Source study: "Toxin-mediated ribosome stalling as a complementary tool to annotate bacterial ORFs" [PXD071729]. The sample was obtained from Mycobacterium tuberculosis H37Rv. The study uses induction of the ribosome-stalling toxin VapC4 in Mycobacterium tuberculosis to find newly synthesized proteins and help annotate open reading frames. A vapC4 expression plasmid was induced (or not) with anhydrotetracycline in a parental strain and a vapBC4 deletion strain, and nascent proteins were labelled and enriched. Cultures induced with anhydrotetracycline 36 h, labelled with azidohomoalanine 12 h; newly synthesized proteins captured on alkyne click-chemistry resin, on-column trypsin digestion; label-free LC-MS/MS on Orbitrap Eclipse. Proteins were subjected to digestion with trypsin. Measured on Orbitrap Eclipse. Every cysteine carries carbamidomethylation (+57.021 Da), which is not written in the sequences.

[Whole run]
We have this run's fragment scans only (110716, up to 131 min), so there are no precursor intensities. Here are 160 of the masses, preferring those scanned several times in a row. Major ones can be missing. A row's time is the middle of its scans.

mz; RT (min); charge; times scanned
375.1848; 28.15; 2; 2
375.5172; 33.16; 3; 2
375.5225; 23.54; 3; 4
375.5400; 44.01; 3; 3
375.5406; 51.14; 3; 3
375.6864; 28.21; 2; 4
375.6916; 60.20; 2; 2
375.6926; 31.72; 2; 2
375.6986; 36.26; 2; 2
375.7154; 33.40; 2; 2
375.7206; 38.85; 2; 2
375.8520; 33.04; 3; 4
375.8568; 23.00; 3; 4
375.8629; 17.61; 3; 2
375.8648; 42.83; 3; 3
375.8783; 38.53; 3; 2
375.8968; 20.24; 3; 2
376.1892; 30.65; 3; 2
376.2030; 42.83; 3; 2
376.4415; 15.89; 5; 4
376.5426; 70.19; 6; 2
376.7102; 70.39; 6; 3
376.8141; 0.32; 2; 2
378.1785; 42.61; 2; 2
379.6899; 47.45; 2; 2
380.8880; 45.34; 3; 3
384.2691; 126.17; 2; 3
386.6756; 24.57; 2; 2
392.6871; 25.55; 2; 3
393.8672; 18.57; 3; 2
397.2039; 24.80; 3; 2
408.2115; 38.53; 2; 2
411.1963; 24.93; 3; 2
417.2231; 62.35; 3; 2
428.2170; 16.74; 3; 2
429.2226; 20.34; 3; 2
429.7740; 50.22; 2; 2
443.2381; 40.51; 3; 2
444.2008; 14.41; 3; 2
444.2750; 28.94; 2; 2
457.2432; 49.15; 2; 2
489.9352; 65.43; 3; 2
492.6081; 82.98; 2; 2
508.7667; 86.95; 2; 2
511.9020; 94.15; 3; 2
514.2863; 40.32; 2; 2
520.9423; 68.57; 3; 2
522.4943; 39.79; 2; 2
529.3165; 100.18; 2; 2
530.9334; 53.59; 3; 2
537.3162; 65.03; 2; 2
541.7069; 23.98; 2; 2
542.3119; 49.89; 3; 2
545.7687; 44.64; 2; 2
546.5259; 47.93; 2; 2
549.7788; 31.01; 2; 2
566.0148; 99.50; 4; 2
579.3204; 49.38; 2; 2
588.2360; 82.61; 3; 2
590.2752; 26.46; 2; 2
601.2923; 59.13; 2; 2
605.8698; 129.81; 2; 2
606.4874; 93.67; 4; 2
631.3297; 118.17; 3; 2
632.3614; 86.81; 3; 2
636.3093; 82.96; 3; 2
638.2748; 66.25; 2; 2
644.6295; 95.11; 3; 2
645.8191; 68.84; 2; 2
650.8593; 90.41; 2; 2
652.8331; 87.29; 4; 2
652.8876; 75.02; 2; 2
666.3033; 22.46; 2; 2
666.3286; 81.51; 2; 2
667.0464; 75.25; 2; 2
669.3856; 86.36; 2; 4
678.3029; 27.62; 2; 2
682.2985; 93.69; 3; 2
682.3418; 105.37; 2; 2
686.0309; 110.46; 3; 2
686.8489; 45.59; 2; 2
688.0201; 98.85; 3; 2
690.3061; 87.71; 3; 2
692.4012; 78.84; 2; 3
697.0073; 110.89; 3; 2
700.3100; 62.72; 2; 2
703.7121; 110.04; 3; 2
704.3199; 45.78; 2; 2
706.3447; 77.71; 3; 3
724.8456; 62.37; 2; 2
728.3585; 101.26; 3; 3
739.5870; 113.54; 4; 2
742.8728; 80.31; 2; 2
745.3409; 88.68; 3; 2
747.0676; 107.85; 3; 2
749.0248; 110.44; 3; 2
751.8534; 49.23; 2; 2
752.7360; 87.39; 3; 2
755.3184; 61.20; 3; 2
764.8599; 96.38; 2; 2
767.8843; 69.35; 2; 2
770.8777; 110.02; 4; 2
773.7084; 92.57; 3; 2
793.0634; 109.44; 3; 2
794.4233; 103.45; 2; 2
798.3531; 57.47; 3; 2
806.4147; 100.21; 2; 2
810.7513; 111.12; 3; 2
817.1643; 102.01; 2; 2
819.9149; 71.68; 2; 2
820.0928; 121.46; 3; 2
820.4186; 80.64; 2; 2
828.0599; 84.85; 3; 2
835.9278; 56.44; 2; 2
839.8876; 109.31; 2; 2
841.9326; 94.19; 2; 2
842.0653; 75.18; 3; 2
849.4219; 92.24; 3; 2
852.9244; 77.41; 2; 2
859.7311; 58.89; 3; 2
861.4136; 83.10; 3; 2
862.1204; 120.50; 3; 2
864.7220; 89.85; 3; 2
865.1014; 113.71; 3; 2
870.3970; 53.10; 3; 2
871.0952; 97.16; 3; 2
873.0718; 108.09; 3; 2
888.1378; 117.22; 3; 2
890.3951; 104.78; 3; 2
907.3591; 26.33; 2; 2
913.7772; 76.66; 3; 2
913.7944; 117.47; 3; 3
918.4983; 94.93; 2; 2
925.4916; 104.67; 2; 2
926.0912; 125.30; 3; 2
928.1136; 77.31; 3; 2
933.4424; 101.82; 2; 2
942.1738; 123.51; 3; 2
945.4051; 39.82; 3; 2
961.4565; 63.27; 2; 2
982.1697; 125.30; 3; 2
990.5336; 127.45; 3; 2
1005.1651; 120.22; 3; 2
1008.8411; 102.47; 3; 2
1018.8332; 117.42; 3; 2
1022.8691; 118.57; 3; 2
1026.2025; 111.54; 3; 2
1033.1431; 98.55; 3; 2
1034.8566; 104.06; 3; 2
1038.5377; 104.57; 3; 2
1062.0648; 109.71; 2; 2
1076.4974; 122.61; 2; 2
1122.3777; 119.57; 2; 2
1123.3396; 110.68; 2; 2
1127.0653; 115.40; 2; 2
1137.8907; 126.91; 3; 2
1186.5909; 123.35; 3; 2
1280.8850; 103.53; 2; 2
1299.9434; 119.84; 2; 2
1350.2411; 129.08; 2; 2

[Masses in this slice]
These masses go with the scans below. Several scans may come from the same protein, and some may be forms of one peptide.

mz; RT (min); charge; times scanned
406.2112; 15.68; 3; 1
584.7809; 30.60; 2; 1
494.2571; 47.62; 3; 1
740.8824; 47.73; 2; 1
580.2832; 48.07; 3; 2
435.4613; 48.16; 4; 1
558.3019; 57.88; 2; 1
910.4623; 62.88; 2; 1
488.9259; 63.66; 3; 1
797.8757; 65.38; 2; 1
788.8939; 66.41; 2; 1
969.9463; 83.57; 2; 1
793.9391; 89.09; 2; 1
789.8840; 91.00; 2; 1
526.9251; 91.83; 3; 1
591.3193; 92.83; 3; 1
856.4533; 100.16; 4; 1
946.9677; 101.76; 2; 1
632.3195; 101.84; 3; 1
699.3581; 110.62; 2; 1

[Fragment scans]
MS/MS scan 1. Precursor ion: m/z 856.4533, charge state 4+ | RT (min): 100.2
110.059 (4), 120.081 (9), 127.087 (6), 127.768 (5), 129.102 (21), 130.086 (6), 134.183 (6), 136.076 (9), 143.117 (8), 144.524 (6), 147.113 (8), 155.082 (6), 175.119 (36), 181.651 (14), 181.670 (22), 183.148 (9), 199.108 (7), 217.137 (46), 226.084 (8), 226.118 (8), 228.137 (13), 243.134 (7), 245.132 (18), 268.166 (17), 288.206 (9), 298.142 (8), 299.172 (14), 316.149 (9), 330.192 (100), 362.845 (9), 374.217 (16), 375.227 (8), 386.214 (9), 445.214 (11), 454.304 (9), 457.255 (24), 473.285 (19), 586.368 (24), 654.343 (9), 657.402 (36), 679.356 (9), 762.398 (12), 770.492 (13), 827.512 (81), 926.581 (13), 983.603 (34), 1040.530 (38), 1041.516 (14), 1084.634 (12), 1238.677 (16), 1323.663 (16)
Top hit: MIEAAEASGQLKPGGTIVEPTSGNTGVGLALVAQR
Reliability: fairly high, 90%
Runners-up: none close
From: Probable cystathionine beta-synthase Rv1077 (cbs, P9WP51)
Annotation:
* 175.119 = y1+ +R
* 374.217 = y3+ +AQ
* 473.285 = y4+ +V
* 586.368 = y5+ +L
* 657.402 = y6+ +A
* 770.492 = y7+ +L
* 827.512 = y8+ +G
* 926.581 = y9+ +V
* 983.603 = y10+ +G
* 1084.634 = y11+ +T
* 245.132 = b2+ +MI
* 445.214 = b4+ +EA
* 1238.677 = y13-NH3+
* 217.137 = a2+
* 127.087 = PG-CO internal
* 155.082 = PG internal
* 199.108 = PT internal
* 243.134 = IE internal
* 299.172 = GQL internal

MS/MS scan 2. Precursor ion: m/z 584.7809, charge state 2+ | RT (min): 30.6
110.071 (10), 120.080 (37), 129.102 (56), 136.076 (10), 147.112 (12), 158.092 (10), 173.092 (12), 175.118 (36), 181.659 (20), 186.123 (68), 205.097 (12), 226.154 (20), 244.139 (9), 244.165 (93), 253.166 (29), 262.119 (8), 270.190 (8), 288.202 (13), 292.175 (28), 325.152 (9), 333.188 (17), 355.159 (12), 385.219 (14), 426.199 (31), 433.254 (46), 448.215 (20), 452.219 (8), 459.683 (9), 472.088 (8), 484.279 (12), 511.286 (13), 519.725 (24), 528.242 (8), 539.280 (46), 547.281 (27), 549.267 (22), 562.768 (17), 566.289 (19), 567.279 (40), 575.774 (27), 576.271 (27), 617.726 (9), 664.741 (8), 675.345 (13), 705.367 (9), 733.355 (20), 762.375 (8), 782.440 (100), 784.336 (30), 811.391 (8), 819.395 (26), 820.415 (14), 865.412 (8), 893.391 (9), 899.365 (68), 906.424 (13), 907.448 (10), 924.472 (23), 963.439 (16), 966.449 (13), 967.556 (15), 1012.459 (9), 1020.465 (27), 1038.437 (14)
Top hit: IRDGGSFCTR
Reliability: high, 99%
Runners-up: none close
From: Probable acyl-CoA thioesterase II TesB2 (TEII) (tesB2, I6X4S7)
Annotation:
* 175.118 = y1+ +R
* 784.336 = y7+
* 899.365 = y8+ +D
* 528.242 = y9++ +R
* 270.190 = b2+ +IR
* 385.219 = b3+ +D
* 733.355 = b7+
* 893.391 = b8+ +C
* 158.092 = y1-NH3+
* 355.159 = y6-H2O++
* 1038.437 = y9-NH3+
* 519.725 = y9-NH3++
* 253.166 = b2-NH3+
* 705.367 = a7+
* 575.774 = p-H2O++
* 576.271 = p-NH3++
* 120.080 = immonium F
Another precursor seems to contribute: AEGKPEQALPK (2+, m/z 584.32): y1+ 147.112, y2+ 244.165, y7+ 782.440, b8+ 811.391, b9+ 924.472, y9+ 967.556

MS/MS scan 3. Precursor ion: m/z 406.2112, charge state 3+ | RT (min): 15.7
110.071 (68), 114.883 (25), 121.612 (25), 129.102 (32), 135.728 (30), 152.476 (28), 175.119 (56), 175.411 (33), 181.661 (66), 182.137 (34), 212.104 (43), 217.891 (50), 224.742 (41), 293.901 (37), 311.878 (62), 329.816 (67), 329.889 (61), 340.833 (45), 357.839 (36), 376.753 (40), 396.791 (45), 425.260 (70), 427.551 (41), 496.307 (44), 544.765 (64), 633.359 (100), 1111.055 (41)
Top hit: KPNEDHAHIR
Reliability: high, 99%
Runners-up: none close
From: CRISPR system Cms endoribonuclease Csm3 (csm3, P9WJF9)
Annotation:
* 175.119 = y1+ +R
* 425.260 = y3+ +HI
* 496.307 = y4+ +A
* 633.359 = y5+ +H
* 544.765 = y9++
* 110.071 = immonium H

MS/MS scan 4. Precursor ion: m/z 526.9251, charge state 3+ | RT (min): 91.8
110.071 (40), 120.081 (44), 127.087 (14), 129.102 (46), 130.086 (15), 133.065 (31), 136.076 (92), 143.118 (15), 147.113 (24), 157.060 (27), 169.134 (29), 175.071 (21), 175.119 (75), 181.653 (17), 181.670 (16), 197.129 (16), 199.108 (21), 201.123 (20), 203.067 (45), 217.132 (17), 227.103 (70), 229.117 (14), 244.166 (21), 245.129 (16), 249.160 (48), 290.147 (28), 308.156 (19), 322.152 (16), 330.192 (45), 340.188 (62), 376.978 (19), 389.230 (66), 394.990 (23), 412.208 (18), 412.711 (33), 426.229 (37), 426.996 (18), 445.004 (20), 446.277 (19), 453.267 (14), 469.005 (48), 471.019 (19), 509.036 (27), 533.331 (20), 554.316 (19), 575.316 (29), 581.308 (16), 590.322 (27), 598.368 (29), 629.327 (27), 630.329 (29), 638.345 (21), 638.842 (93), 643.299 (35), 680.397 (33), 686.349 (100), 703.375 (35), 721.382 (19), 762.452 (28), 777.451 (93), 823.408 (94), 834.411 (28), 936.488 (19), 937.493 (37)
Top hit: SGEMVAAVMQEGLTR
Reliability: fairly high, 90%
Runners-up: none close
From: Probable acyl-CoA thioesterase II TesB2 (TEII) (tesB2, I6X4S7)
Annotation:
* 175.119 = y1+ +R
* 446.277 = y4+ +GLT
* 575.316 = y5+ +E
* 703.375 = y6+ +Q
* 834.411 = y7+ +M
* 686.349 = y6-NH3+

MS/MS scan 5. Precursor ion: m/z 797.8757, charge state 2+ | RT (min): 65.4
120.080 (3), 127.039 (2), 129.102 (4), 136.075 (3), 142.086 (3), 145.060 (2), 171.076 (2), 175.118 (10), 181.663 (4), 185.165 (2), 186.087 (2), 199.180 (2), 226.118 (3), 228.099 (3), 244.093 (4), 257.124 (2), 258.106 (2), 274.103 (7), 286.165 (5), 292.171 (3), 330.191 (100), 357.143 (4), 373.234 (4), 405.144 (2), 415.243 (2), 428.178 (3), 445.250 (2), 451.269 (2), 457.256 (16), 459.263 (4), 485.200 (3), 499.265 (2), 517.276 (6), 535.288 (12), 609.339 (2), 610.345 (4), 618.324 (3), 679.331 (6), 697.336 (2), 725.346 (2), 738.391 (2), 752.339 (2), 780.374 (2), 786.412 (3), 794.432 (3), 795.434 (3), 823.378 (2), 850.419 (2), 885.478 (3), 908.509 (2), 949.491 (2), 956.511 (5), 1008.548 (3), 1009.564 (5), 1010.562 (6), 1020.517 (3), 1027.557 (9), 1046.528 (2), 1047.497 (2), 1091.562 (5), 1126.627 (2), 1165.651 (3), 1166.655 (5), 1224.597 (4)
Top hit: SGEMVAAVM(ox)QEGLTR
Reliability: medium, 70%
Runners-up: none close
From: Probable acyl-CoA thioesterase II TesB2 (TEII) (tesB2, I6X4S7), if the peptide is right
Annotation:
* 175.118 = y1+ +R
* 850.419 = y7+
* 949.491 = y8+ +V
* 1020.517 = y9+ +A
* 1091.562 = y10+ +A
* 145.060 = b2+ +SG
* 274.103 = b3+ +E
* 405.144 = b4+ +M
* 786.412 = y7-CH4SO+
* 885.478 = y8-CH4SO+
* 956.511 = y9-CH4SO+
* 1027.557 = y10-CH4SO+
* 1126.627 = y11-CH4SO+

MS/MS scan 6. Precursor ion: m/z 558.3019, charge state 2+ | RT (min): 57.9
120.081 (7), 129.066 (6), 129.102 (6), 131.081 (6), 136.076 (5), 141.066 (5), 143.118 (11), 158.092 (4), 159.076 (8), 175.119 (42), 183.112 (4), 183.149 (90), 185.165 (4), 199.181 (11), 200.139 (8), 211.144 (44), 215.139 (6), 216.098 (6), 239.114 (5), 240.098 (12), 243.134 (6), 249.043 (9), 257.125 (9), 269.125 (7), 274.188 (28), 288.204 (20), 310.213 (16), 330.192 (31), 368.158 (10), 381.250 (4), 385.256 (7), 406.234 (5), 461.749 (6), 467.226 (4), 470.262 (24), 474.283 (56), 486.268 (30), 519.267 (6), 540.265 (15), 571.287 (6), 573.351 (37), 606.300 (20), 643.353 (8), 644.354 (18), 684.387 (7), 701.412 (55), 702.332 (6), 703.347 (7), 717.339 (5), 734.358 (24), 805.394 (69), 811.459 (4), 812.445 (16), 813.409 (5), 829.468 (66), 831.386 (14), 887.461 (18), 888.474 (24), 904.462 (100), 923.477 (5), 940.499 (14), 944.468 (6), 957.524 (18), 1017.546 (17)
Top hit: ASQQQVWLR
Reliability: high, 99%
Runners-up: none close
From: Probable acyl-CoA thioesterase II TesB2 (TEII) (tesB2, I6X4S7)
Annotation:
* 175.119 = y1+ +R
* 288.204 = y2+ +L
* 474.283 = y3+ +W
* 573.351 = y4+ +V
* 701.412 = y5+ +Q
* 829.468 = y6+ +Q
* 957.524 = y7+ +Q
* 159.076 = b2+ +AS
* 158.092 = y1-NH3+
* 684.387 = y5-NH3+
* 812.445 = y6-NH3+
* 940.499 = y7-NH3+
* 141.066 = b2-H2O+
* 269.125 = b3-H2O+
* 923.477 = b8-H2O+
* 131.081 = a2+

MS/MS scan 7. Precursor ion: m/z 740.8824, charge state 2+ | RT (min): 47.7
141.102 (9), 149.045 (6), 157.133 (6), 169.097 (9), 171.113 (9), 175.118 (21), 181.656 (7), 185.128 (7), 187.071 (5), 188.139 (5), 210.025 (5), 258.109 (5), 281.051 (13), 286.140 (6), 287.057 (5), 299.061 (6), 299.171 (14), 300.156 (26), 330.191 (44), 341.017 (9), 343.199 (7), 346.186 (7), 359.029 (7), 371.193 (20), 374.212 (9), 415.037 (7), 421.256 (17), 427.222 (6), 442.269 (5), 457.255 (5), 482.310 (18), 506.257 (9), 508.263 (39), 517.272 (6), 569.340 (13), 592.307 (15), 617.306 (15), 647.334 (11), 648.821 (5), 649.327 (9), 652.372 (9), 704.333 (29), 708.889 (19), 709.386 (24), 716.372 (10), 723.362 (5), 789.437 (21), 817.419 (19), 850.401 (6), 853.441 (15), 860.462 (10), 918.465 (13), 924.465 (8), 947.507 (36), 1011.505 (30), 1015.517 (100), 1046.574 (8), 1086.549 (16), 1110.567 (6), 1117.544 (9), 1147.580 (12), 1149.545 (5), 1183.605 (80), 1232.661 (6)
Top hit: LADAVSAHM(ox)SPPLR
Reliability: high, 99%
Runners-up: none close
From: Probable cystathionine beta-synthase Rv1077 (cbs, P9WP51)
Annotation:
* 175.118 = y1+ +R
* 482.310 = y4+ +PPL
* 569.340 = y5+ +S
* 716.372 = y6+ +M(ox)
* 853.441 = y7+ +H
* 427.222 = y7++
* 924.465 = y8+ +A
* 1011.505 = y9+ +S
* 506.257 = y9++
* 1110.567 = y10+ +V
* 648.821 = y12++ +DA
* 185.128 = b2+ +LA
* 300.156 = b3+ +D
* 371.193 = b4+ +A
* 789.437 = y7-CH4SO+
* 947.507 = y9-CH4SO+
* 1046.574 = y10-CH4SO+
* 157.133 = a2+
* 343.199 = a4+
* 258.109 = ADA internal
* 286.140 = DAV internal
Another precursor seems to contribute: LGQPAPTLSGGEAQR (2+, m/z 741.39): b2+ 171.113, b3+ 299.171, y3+ 374.212, y7+ 704.333, y8+ 817.419, y9+ 918.465, y10+ 1015.517, y11+ 1086.549, y12+ 1183.605

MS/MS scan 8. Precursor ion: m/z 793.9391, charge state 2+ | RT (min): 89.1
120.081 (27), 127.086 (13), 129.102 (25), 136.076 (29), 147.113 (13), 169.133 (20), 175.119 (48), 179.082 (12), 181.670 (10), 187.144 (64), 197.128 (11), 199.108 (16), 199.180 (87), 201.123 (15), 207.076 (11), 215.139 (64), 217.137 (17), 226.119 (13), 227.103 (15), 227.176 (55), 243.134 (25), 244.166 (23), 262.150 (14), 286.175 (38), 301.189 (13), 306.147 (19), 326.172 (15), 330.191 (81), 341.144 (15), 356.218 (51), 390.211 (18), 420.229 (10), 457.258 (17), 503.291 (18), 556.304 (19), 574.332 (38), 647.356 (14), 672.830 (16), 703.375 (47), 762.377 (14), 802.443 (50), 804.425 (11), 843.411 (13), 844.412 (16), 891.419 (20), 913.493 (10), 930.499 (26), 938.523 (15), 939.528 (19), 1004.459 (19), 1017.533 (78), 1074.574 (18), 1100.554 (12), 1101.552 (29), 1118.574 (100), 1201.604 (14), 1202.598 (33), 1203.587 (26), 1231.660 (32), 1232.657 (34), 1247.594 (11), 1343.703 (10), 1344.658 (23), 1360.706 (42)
Top hit: IIELTSQVEALQSR
Reliability: high, 99%
Runners-up: none close
From: Probable heat shock protein transcriptional repressor HspR (MerR family) (hspR, O06302)
Annotation:
* 175.119 = y1+ +R
* 262.150 = y2+ +S
* 390.211 = y3+ +Q
* 503.291 = y4+ +L
* 574.332 = y5+ +A
* 703.375 = y6+ +E
* 802.443 = y7+ +V
* 930.499 = y8+ +Q
* 1017.533 = y9+ +S
* 1118.574 = y10+ +T
* 1231.660 = y11+ +L
* 1360.706 = y12+ +E
* 227.176 = b2+ +II
* 356.218 = b3+ +E
* 1101.552 = y10-NH3+
* 199.180 = a2+
* 243.134 = IE internal
* 1232.657 = y11+ 13C
Another precursor seems to contribute: TIAVTGSIATDHLMR (2+, m/z 793.42): b2+ 215.139, b3+ 286.175, y4+ 556.304, y7+ 843.411, y10+ 1100.554, y11+ 1201.604

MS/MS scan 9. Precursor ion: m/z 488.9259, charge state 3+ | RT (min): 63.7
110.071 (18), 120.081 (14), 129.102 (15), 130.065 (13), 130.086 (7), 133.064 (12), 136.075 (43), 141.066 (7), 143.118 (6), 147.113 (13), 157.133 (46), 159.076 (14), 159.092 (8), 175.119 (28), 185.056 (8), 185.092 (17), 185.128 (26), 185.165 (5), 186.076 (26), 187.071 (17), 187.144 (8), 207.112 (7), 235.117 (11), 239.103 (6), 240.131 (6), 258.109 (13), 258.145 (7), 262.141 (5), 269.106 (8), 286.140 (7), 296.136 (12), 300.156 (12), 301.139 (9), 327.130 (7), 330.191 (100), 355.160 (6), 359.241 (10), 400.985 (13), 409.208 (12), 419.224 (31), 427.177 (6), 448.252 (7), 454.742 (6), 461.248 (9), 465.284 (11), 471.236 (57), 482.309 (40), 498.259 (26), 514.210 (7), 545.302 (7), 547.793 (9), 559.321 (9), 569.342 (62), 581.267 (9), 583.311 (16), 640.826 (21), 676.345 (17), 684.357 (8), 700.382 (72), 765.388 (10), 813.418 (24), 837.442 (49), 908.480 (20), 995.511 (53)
Relative to scan 7, the neutral mass is about 15.99 Da lighter. The peaks in common include scan 7's b2+, b3+, y1+, y4+ and y5+. Shifted by that mass, divided by the ion's charge: scan 7's y6+ to 700.382, y7+ to 837.442, y7++ to 419.224, y8+ to 908.480, y9+ to 995.511.
Top hit: LADAVSAHMSPPLR
Reliability: high, 99%
Runners-up: none close
From: Probable cystathionine beta-synthase Rv1077 (cbs, P9WP51)
Annotation:
* 175.119 = y1+ +R
* 482.309 = y4+ +PPL
* 569.342 = y5+ +S
* 700.382 = y6+ +M
* 837.442 = y7+ +H
* 419.224 = y7++
* 908.480 = y8+ +A
* 454.742 = y8++
* 995.511 = y9+ +S
* 498.259 = y9++
* 547.793 = y10++ +V
* 583.311 = y11++ +A
* 640.826 = y12++ +D
* 676.345 = y13++ +A
* 185.128 = b2+ +LA
* 300.156 = b3+ +D
* 765.388 = b8+
* 465.284 = y4-NH3+
* 157.133 = a2+
* 141.066 = SA-H2O internal
* 159.076 = SA internal
* 185.092 = SP internal
* 187.071 = AD internal
* 258.109 = ADA internal
* 258.145 = AVS internal
* 269.106 = HM internal
* 286.140 = DAV internal
* 296.136 = SAH internal
* 427.177 = SAHM internal
* 110.071 = immonium H

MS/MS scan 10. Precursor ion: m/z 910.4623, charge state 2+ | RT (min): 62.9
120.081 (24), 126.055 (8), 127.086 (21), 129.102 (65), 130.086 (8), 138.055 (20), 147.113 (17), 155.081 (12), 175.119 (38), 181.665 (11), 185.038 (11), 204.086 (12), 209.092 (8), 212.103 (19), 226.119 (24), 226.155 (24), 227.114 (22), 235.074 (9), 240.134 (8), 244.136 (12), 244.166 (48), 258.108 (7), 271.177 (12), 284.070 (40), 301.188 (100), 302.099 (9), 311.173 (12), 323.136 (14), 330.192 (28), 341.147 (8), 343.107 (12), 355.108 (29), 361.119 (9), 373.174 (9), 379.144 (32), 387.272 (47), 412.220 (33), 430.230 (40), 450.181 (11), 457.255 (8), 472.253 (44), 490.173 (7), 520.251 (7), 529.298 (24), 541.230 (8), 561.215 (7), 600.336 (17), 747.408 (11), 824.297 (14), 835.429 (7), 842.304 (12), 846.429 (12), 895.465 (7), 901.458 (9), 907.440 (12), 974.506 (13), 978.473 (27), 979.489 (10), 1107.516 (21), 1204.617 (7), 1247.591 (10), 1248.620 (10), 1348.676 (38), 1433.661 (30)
Top hit: SRLDGSTEQSTVGDVLR
Reliability: fairly high, 90%
Runners-up: none close
From: Probable cystathionine beta-synthase Rv1077 (cbs, P9WP51)
Annotation:
* 175.119 = y1+ +R
* 387.272 = y3+ +VL
* 1204.617 = y11+
* 1348.676 = y13+ +GS
* 244.136 = b2+ +SR
* 472.253 = b4+ +LD
* 1433.661 = b14+
* 271.177 = y2-NH3+
* 227.114 = b2-NH3+
* 901.458 = p-H2O++
* 373.174 = LDGS internal

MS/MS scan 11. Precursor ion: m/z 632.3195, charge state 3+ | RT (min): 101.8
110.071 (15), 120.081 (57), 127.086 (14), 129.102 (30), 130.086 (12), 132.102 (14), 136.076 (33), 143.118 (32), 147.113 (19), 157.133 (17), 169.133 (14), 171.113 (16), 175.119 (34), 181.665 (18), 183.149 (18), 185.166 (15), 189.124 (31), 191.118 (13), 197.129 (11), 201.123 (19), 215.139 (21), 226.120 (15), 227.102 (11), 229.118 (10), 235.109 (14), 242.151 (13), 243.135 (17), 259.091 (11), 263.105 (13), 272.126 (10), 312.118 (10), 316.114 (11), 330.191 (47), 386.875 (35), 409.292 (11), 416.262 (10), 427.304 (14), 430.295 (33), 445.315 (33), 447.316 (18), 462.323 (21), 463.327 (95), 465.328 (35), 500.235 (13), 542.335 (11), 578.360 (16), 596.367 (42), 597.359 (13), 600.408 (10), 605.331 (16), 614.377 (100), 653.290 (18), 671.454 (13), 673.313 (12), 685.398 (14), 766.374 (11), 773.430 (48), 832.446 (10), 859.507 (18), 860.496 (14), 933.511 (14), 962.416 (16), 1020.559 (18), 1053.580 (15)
Top hit: EEAMLVGGSCGMAVVAALK via the M+2 peak
Reliability: medium, 80%
Runners-up: none close
From: Probable cystathionine beta-synthase Rv1077 (cbs, P9WP51), if the peptide is right
Annotation:
* 147.113 = y1+ +K
* 600.408 = y6+
* 671.454 = y7+ +A
* 859.507 = y9+ +GM
* 259.091 = b2+ +EE
* 673.313 = b6+
* 129.102 = y1-H2O+
* 130.086 = y1-NH3+
* 312.118 = b3-H2O+

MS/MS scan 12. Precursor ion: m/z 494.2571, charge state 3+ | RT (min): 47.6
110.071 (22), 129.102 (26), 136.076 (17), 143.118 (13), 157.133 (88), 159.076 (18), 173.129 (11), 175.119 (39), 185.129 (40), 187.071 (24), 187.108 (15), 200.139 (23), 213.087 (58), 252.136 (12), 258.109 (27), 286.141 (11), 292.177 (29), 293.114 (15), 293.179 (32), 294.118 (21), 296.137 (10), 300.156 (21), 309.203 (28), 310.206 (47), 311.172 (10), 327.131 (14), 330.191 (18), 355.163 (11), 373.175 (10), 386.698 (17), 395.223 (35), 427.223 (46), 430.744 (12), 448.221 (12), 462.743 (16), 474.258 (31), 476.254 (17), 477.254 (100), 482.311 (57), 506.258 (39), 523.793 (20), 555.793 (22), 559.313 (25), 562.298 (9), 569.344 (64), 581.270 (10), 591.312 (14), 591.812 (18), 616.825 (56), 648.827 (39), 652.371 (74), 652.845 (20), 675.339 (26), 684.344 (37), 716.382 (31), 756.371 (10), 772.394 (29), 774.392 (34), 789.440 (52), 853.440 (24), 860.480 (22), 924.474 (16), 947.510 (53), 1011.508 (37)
Same neutral mass as scan 7, in a different charge state and at about the same time. Recurring here: that scan's y5+, y6+, y7+, y7++, y8+, y9+, y9++ and y12++.
Top hit: LADAVSAHM(ox)SPPLR
Reliability: high, 99%
Runners-up: none close
From: Probable cystathionine beta-synthase Rv1077 (cbs, P9WP51)
Annotation:
* 175.119 = y1+ +R
* 482.311 = y4+ +PPL
* 569.344 = y5+ +S
* 716.382 = y6+ +M(ox)
* 853.440 = y7+ +H
* 427.223 = y7++
* 924.474 = y8+ +A
* 462.743 = y8++
* 1011.508 = y9+ +S
* 506.258 = y9++
* 555.793 = y10++ +V
* 591.312 = y11++ +A
* 648.827 = y12++ +D
* 684.344 = y13++ +A
* 185.129 = b2+ +LA
* 300.156 = b3+ +D
* 789.440 = y7-CH4SO+
* 395.223 = y7-CH4SO++
* 860.480 = y8-CH4SO+
* 430.744 = y8-CH4SO++
* 947.510 = y9-CH4SO+
* 474.258 = y9-CH4SO++
* 523.793 = y10-CH4SO++
* 559.313 = y11-CH4SO++
* 616.825 = y12-CH4SO++
* 675.339 = y13-H2O++
* 157.133 = a2+
* 258.109 = ADA internal
* 286.141 = DAV internal
* 296.137 = SAH internal
* 373.175 = DAVS internal
* 110.071 = immonium H
* 591.812 = y11++ 13C

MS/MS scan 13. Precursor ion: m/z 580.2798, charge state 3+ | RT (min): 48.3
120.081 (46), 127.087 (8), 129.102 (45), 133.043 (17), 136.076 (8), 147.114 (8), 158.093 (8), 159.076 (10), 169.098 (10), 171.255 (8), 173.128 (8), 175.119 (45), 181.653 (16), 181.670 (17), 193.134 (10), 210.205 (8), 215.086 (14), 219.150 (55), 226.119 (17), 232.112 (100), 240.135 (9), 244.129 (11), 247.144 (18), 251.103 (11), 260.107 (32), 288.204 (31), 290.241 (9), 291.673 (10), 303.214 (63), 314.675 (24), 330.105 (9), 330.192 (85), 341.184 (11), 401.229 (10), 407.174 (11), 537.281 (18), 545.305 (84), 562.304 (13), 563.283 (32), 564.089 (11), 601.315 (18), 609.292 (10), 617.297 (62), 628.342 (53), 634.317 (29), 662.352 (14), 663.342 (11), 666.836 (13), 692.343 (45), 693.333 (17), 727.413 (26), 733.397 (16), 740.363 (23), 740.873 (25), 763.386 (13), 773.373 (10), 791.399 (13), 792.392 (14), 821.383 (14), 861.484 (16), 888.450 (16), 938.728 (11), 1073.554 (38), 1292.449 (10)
Top hit: CVFVCPDKVSEDKR
Reliability: high, 99%
Runners-up: none close
From: Probable cystathionine beta-synthase Rv1077 (cbs, P9WP51)
Annotation:
* 175.119 = y1+ +R
* 303.214 = y2+ +K
* 634.317 = y5+ +SED
* 733.397 = y6+ +V
* 861.484 = y7+ +K
* 1073.554 = y9+ +PD
* 537.281 = y9++
* 617.297 = y10++ +C
* 666.836 = y11++ +V
* 740.363 = y12++ +F
* 260.107 = b2+ +CV
* 407.174 = b3+ +F
* 158.093 = y1-NH3+
* 133.043 = a1+
* 232.112 = a2+
* 341.184 = PDK internal
* 120.081 = immonium F

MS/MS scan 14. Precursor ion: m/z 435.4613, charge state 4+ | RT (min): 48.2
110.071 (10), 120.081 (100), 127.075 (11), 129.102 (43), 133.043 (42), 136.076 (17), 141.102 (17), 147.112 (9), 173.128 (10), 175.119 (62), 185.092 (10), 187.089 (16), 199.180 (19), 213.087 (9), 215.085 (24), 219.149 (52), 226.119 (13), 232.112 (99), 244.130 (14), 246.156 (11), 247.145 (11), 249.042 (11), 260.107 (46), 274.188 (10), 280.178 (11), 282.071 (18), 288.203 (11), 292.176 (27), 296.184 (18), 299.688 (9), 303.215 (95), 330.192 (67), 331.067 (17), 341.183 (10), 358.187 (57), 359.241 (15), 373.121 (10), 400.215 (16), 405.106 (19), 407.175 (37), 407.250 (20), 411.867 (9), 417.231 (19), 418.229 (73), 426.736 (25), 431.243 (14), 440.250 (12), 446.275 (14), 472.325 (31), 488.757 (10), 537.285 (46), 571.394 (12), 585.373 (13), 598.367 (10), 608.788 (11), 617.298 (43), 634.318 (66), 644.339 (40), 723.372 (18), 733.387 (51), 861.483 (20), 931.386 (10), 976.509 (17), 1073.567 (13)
The same neutral mass as scan 13, in a different charge state and at about the same time. The peaks in common include that scan's y1+, y2+, y5+, y6+, y7+, y9+, y9++ and y10++.
Top hit: CVFVCPDKVSEDKR
Reliability: high, 99%
Runners-up: none close
From: Probable cystathionine beta-synthase Rv1077 (cbs, P9WP51)
Annotation:
* 175.119 = y1+ +R
* 303.215 = y2+ +K
* 634.318 = y5+ +SED
* 733.387 = y6+ +V
* 861.483 = y7+ +K
* 431.243 = y7++
* 976.509 = y8+ +D
* 488.757 = y8++
* 1073.567 = y9+ +P
* 537.285 = y9++
* 617.298 = y10++ +C
* 411.867 = y10+++
* 260.107 = b2+ +CV
* 407.175 = b3+ +F
* 358.187 = y6-H2O++
* 608.788 = y10-NH3++
* 133.043 = a1+
* 232.112 = a2+
* 185.092 = PD-CO internal
* 213.087 = PD internal
* 219.149 = VF-CO internal
* 244.130 = DK internal
* 247.145 = VF internal
* 341.183 = PDK internal
* 373.121 = CPD internal
* 440.250 = PDKV internal
* 120.081 = immonium F

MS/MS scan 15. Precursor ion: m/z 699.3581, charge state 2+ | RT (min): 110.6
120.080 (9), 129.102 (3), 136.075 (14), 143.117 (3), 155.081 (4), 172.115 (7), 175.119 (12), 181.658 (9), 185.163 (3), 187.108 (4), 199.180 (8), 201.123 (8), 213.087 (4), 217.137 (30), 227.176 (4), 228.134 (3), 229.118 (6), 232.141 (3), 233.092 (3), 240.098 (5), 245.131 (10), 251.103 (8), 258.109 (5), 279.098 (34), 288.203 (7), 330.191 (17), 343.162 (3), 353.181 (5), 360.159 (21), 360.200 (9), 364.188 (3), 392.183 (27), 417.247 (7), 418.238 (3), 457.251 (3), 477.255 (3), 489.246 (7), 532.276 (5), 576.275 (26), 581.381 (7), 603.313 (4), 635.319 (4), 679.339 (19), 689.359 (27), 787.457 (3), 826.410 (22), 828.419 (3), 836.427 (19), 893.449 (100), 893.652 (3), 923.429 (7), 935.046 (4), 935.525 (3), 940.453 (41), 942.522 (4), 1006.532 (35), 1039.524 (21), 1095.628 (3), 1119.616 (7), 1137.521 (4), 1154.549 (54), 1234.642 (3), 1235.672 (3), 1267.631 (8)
Top hit: YDLLGFLSEGAGR
Reliability: high, 99%
Runners-up: none close
From: Probable cystathionine beta-synthase Rv1077 (cbs, P9WP51)
Annotation:
* 175.119 = y1+ +R
* 232.141 = y2+ +G
* 360.200 = y4+ +GA
* 489.246 = y5+ +E
* 576.275 = y6+ +S
* 689.359 = y7+ +L
* 836.427 = y8+ +F
* 893.449 = y9+ +G
* 1006.532 = y10+ +L
* 1119.616 = y11+ +L
* 1234.642 = y12+ +D
* 279.098 = b2+ +YD
* 392.183 = b3+ +L
* 251.103 = a2+
* 364.188 = a3+
* 199.180 = LL-CO internal
* 201.123 = LS internal
* 227.176 = LL internal
* 229.118 = DL internal
* 240.098 = EGA-H2O internal
* 258.109 = EGA internal
* 120.080 = immonium F
* 136.075 = immonium Y
Another precursor seems to contribute: MLDVNFFDELR (2+, m/z 699.84): b2+ 245.131, y2+ 288.203, b3+ 360.159, y3+ 417.247, y4+ 532.276, y5+ 679.339, y6+ 826.410, y7+ 940.453, y8+ 1039.524, y9+ 1154.549, y10+ 1267.631

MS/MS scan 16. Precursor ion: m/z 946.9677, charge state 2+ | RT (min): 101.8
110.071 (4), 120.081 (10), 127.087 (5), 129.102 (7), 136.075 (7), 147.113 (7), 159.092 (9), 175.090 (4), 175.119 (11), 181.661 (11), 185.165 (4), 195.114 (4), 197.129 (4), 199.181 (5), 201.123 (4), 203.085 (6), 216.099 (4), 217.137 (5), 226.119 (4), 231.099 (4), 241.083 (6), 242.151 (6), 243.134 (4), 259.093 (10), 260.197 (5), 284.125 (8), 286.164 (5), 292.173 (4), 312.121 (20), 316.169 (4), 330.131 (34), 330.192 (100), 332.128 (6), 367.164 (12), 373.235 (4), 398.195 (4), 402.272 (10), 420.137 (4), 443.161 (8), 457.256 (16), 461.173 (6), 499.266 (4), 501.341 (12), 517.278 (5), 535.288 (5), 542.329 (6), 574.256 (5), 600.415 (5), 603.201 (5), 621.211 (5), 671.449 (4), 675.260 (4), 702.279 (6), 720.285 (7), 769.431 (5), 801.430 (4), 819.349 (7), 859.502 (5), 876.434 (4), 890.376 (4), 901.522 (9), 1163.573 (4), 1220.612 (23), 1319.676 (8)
Top hit: EEAMLVGGSCGMAVVAALK
Reliability: high, 99%
Runners-up: none close
From: Probable cystathionine beta-synthase Rv1077 (cbs, P9WP51)
Annotation:
* 147.113 = y1+ +K
* 260.197 = y2+ +L
* 402.272 = y4+ +AA
* 501.341 = y5+ +V
* 600.415 = y6+ +V
* 671.449 = y7+ +A
* 859.502 = y9+ +GM
* 1163.573 = y12+ +GSC
* 1220.612 = y13+ +G
* 1319.676 = y14+ +V
* 259.093 = b2+ +EE
* 330.131 = b3+ +A
* 461.173 = b4+ +M
* 574.256 = b5+ +L
* 129.102 = y1-H2O+
* 241.083 = b2-H2O+
* 312.121 = b3-H2O+
* 443.161 = b4-H2O+
* 231.099 = a2+
* 242.151 = VAA internal
* 316.169 = AML internal
* 332.128 = EAM internal
* 420.137 = CGMA internal

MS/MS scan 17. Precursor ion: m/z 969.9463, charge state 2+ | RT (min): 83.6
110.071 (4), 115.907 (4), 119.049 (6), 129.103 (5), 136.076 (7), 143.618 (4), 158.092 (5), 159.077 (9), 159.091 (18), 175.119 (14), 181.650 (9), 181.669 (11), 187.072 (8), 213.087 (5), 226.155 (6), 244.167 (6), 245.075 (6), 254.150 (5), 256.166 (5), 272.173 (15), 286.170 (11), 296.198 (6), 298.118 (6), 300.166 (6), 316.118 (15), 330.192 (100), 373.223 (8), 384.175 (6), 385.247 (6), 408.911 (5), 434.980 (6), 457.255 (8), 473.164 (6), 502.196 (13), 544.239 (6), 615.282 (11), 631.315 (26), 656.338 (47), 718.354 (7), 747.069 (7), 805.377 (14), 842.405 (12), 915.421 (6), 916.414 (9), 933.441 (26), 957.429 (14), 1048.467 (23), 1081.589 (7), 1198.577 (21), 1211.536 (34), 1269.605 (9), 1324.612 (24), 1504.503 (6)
Top hit: ADEWLLYDQSSPSASGGR
Reliability: high, 99%
Runners-up: none close
From: Probable acyl-CoA thioesterase II TesB2 (TEII) (tesB2, I6X4S7)
Annotation:
* 175.119 = y1+ +R
* 631.315 = y7+
* 718.354 = y8+ +S
* 805.377 = y9+ +S
* 933.441 = y10+ +Q
* 1048.467 = y11+ +D
* 1211.536 = y12+ +Y
* 1324.612 = y13+ +L
* 187.072 = b2+ +AD
* 316.118 = b3+ +E
* 502.196 = b4+ +W
* 615.282 = b5+ +L
* 158.092 = y1-NH3+
* 915.421 = y10-H2O+
* 916.414 = y10-NH3+
* 159.077 = a2+
* 245.075 = DE internal
* 544.239 = DEWL internal
* 136.076 = immonium Y
* 159.091 = immonium W
Another precursor seems to contribute: IVTALATAGAIDADGPETPR (2+, m/z 970.01): y2+ 272.173, y3+ 373.223, b4+ 385.247, y6+ 656.338, y8+ 842.405, y9+ 957.429, y12+ 1198.577, y13+ 1269.605

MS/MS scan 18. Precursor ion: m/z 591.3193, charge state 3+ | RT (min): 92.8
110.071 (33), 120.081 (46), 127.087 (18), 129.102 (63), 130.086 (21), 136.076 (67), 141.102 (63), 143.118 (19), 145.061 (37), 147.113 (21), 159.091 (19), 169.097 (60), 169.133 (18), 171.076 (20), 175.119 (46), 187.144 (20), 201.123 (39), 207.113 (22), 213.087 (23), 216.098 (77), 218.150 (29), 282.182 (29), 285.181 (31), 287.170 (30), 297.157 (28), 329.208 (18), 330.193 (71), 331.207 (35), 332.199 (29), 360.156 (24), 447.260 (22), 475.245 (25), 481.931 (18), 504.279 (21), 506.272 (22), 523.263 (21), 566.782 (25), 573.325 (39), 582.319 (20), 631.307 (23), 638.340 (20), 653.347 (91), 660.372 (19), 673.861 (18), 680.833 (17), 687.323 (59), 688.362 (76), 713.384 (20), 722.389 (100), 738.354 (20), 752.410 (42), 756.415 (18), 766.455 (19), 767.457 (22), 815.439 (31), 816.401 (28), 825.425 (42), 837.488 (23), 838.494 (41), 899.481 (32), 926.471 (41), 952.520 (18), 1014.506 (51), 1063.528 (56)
Top hit: SGALPALVHTHPSETVR
Reliability: high, 99%
Runners-up: none close
From: Probable cystathionine beta-synthase Rv1077 (cbs, P9WP51)
Annotation:
* 175.119 = y1+ +R
* 504.279 = y4+ +ETV
* 688.362 = y6+ +PS
* 825.425 = y7+ +H
* 926.471 = y8+ +T
* 1063.528 = y9+ +H
* 638.340 = y11++ +LV
* 673.861 = y12++ +A
* 722.389 = y13++ +P
* 145.061 = b2+ +SG
* 216.098 = b3+ +A
* 523.263 = y9-H2O++
* 713.384 = y13-H2O++
* 582.319 = b12-H2O++
* 282.182 = ALP internal
* 475.245 = VHTH internal
* 110.071 = immonium H

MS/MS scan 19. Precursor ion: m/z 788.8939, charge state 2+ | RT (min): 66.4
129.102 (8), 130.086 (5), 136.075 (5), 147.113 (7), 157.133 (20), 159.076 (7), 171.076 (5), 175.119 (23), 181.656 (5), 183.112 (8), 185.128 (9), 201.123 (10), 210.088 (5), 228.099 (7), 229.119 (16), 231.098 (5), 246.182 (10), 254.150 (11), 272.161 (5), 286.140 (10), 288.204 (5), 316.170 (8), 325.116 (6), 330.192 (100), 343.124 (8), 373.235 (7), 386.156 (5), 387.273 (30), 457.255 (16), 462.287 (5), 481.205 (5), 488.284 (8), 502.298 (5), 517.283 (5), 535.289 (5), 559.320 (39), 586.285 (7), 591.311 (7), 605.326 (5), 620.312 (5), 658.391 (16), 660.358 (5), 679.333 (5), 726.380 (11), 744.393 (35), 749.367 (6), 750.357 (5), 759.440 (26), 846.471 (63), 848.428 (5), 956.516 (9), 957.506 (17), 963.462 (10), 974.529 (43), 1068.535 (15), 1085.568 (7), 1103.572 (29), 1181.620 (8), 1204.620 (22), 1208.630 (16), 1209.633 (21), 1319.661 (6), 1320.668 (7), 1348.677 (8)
Against scan 10, the neutral mass is about 243.14 Da lighter. The peaks in common include that scan's y1+, y3+, y11+ and y13+. Moved by the same mass: that scan's b4+ to 229.119 (b2+ here).
Top hit: LDGSTEQSTVGDVLR
Reliability: high, 99%
Runners-up: none close
From: Probable cystathionine beta-synthase Rv1077 (cbs, P9WP51)
Annotation:
* 175.119 = y1+ +R
* 288.204 = y2+ +L
* 387.273 = y3+ +V
* 502.298 = y4+ +D
* 559.320 = y5+ +G
* 658.391 = y6+ +V
* 759.440 = y7+ +T
* 846.471 = y8+ +S
* 974.529 = y9+ +Q
* 1103.572 = y10+ +E
* 1204.620 = y11+ +T
* 1348.677 = y13+ +GS
* 229.119 = b2+ +LD
* 286.140 = b3+ +G
* 956.516 = y9-H2O+
* 957.506 = y9-NH3+
* 1085.568 = y10-H2O+
* 201.123 = a2+
* 231.098 = TE internal

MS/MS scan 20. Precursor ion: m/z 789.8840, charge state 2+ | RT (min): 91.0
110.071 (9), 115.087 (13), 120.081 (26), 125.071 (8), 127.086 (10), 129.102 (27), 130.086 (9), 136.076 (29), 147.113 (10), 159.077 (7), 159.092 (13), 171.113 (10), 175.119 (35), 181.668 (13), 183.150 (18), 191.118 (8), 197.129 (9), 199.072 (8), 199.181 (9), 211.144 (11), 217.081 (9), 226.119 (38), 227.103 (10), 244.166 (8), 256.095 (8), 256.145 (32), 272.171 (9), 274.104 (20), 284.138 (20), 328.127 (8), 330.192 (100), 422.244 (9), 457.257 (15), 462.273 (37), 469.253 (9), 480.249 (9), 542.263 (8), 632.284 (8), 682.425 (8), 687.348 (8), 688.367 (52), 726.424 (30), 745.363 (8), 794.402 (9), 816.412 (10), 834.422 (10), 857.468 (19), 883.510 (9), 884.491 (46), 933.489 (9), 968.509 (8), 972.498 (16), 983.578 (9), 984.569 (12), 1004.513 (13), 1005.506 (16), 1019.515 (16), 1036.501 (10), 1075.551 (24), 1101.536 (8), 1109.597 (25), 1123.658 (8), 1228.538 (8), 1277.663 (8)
Top hit: SGEMVAAVMQEGLTR
Reliability: fairly high, 90%
Runners-up: none close
From: Probable acyl-CoA thioesterase II TesB2 (TEII) (tesB2, I6X4S7)
Annotation:
* 175.119 = y1+ +R
* 834.422 = y7+
* 933.489 = y8+ +V
* 1004.513 = y9+ +A
* 1075.551 = y10+ +A
* 274.104 = b3+ +SGE
* 745.363 = b8+
* 816.412 = y7-H2O+
* 256.095 = b3-H2O+

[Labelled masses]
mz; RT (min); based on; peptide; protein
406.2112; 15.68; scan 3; KPNEDHAHIR; csm3
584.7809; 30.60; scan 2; IRDGGSFCTR; tesB2
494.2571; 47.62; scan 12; LADAVSAHM(ox)SPPLR; cbs
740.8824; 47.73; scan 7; LADAVSAHM(ox)SPPLR; cbs
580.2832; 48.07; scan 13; CVFVCPDKVSEDKR; cbs
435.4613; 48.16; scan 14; CVFVCPDKVSEDKR; cbs
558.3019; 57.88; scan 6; ASQQQVWLR; tesB2
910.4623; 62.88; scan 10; SRLDGSTEQSTVGDVLR; cbs
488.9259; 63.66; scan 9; LADAVSAHMSPPLR; cbs
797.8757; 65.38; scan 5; SGEMVAAVM(ox)QEGLTR (uncertain); tesB2, if the peptide is right
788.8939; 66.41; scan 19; LDGSTEQSTVGDVLR; cbs
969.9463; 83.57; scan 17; ADEWLLYDQSSPSASGGR; tesB2
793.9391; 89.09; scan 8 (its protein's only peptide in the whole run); IIELTSQVEALQSR; hspR (rests on one peptide)
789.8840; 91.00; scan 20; SGEMVAAVMQEGLTR; tesB2
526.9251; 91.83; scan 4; SGEMVAAVMQEGLTR; tesB2
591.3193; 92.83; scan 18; SGALPALVHTHPSETVR; cbs
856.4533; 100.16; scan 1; MIEAAEASGQLKPGGTIVEPTSGNTGVGLALVAQR; cbs
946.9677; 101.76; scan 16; EEAMLVGGSCGMAVVAALK; cbs
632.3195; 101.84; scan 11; EEAMLVGGSCGMAVVAALK via the M+2 peak (uncertain); cbs, if the peptide is right
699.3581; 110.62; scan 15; YDLLGFLSEGAGR; cbs

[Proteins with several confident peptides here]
- Scans 1, 7, 9, 10, 12, 13, 14, 15, 16, 18 and 19: 8 peptides of Probable cystathionine beta-synthase Rv1077 (cbs, P9WP51). These scans cover residues 51-85, 90-103, 261-279, 319-335, 338-354, 402-415 and 451-463 of its 464 residues. Scan 11 may belong here too.
- Scans 2, 4, 6, 17 and 20: 4 peptides of Probable acyl-CoA thioesterase II TesB2 (TEII) (tesB2, I6X4S7). These scans cover residues 79-88, 165-173, 229-246 and 257-271 of its 281 residues. Scan 5 may belong here too.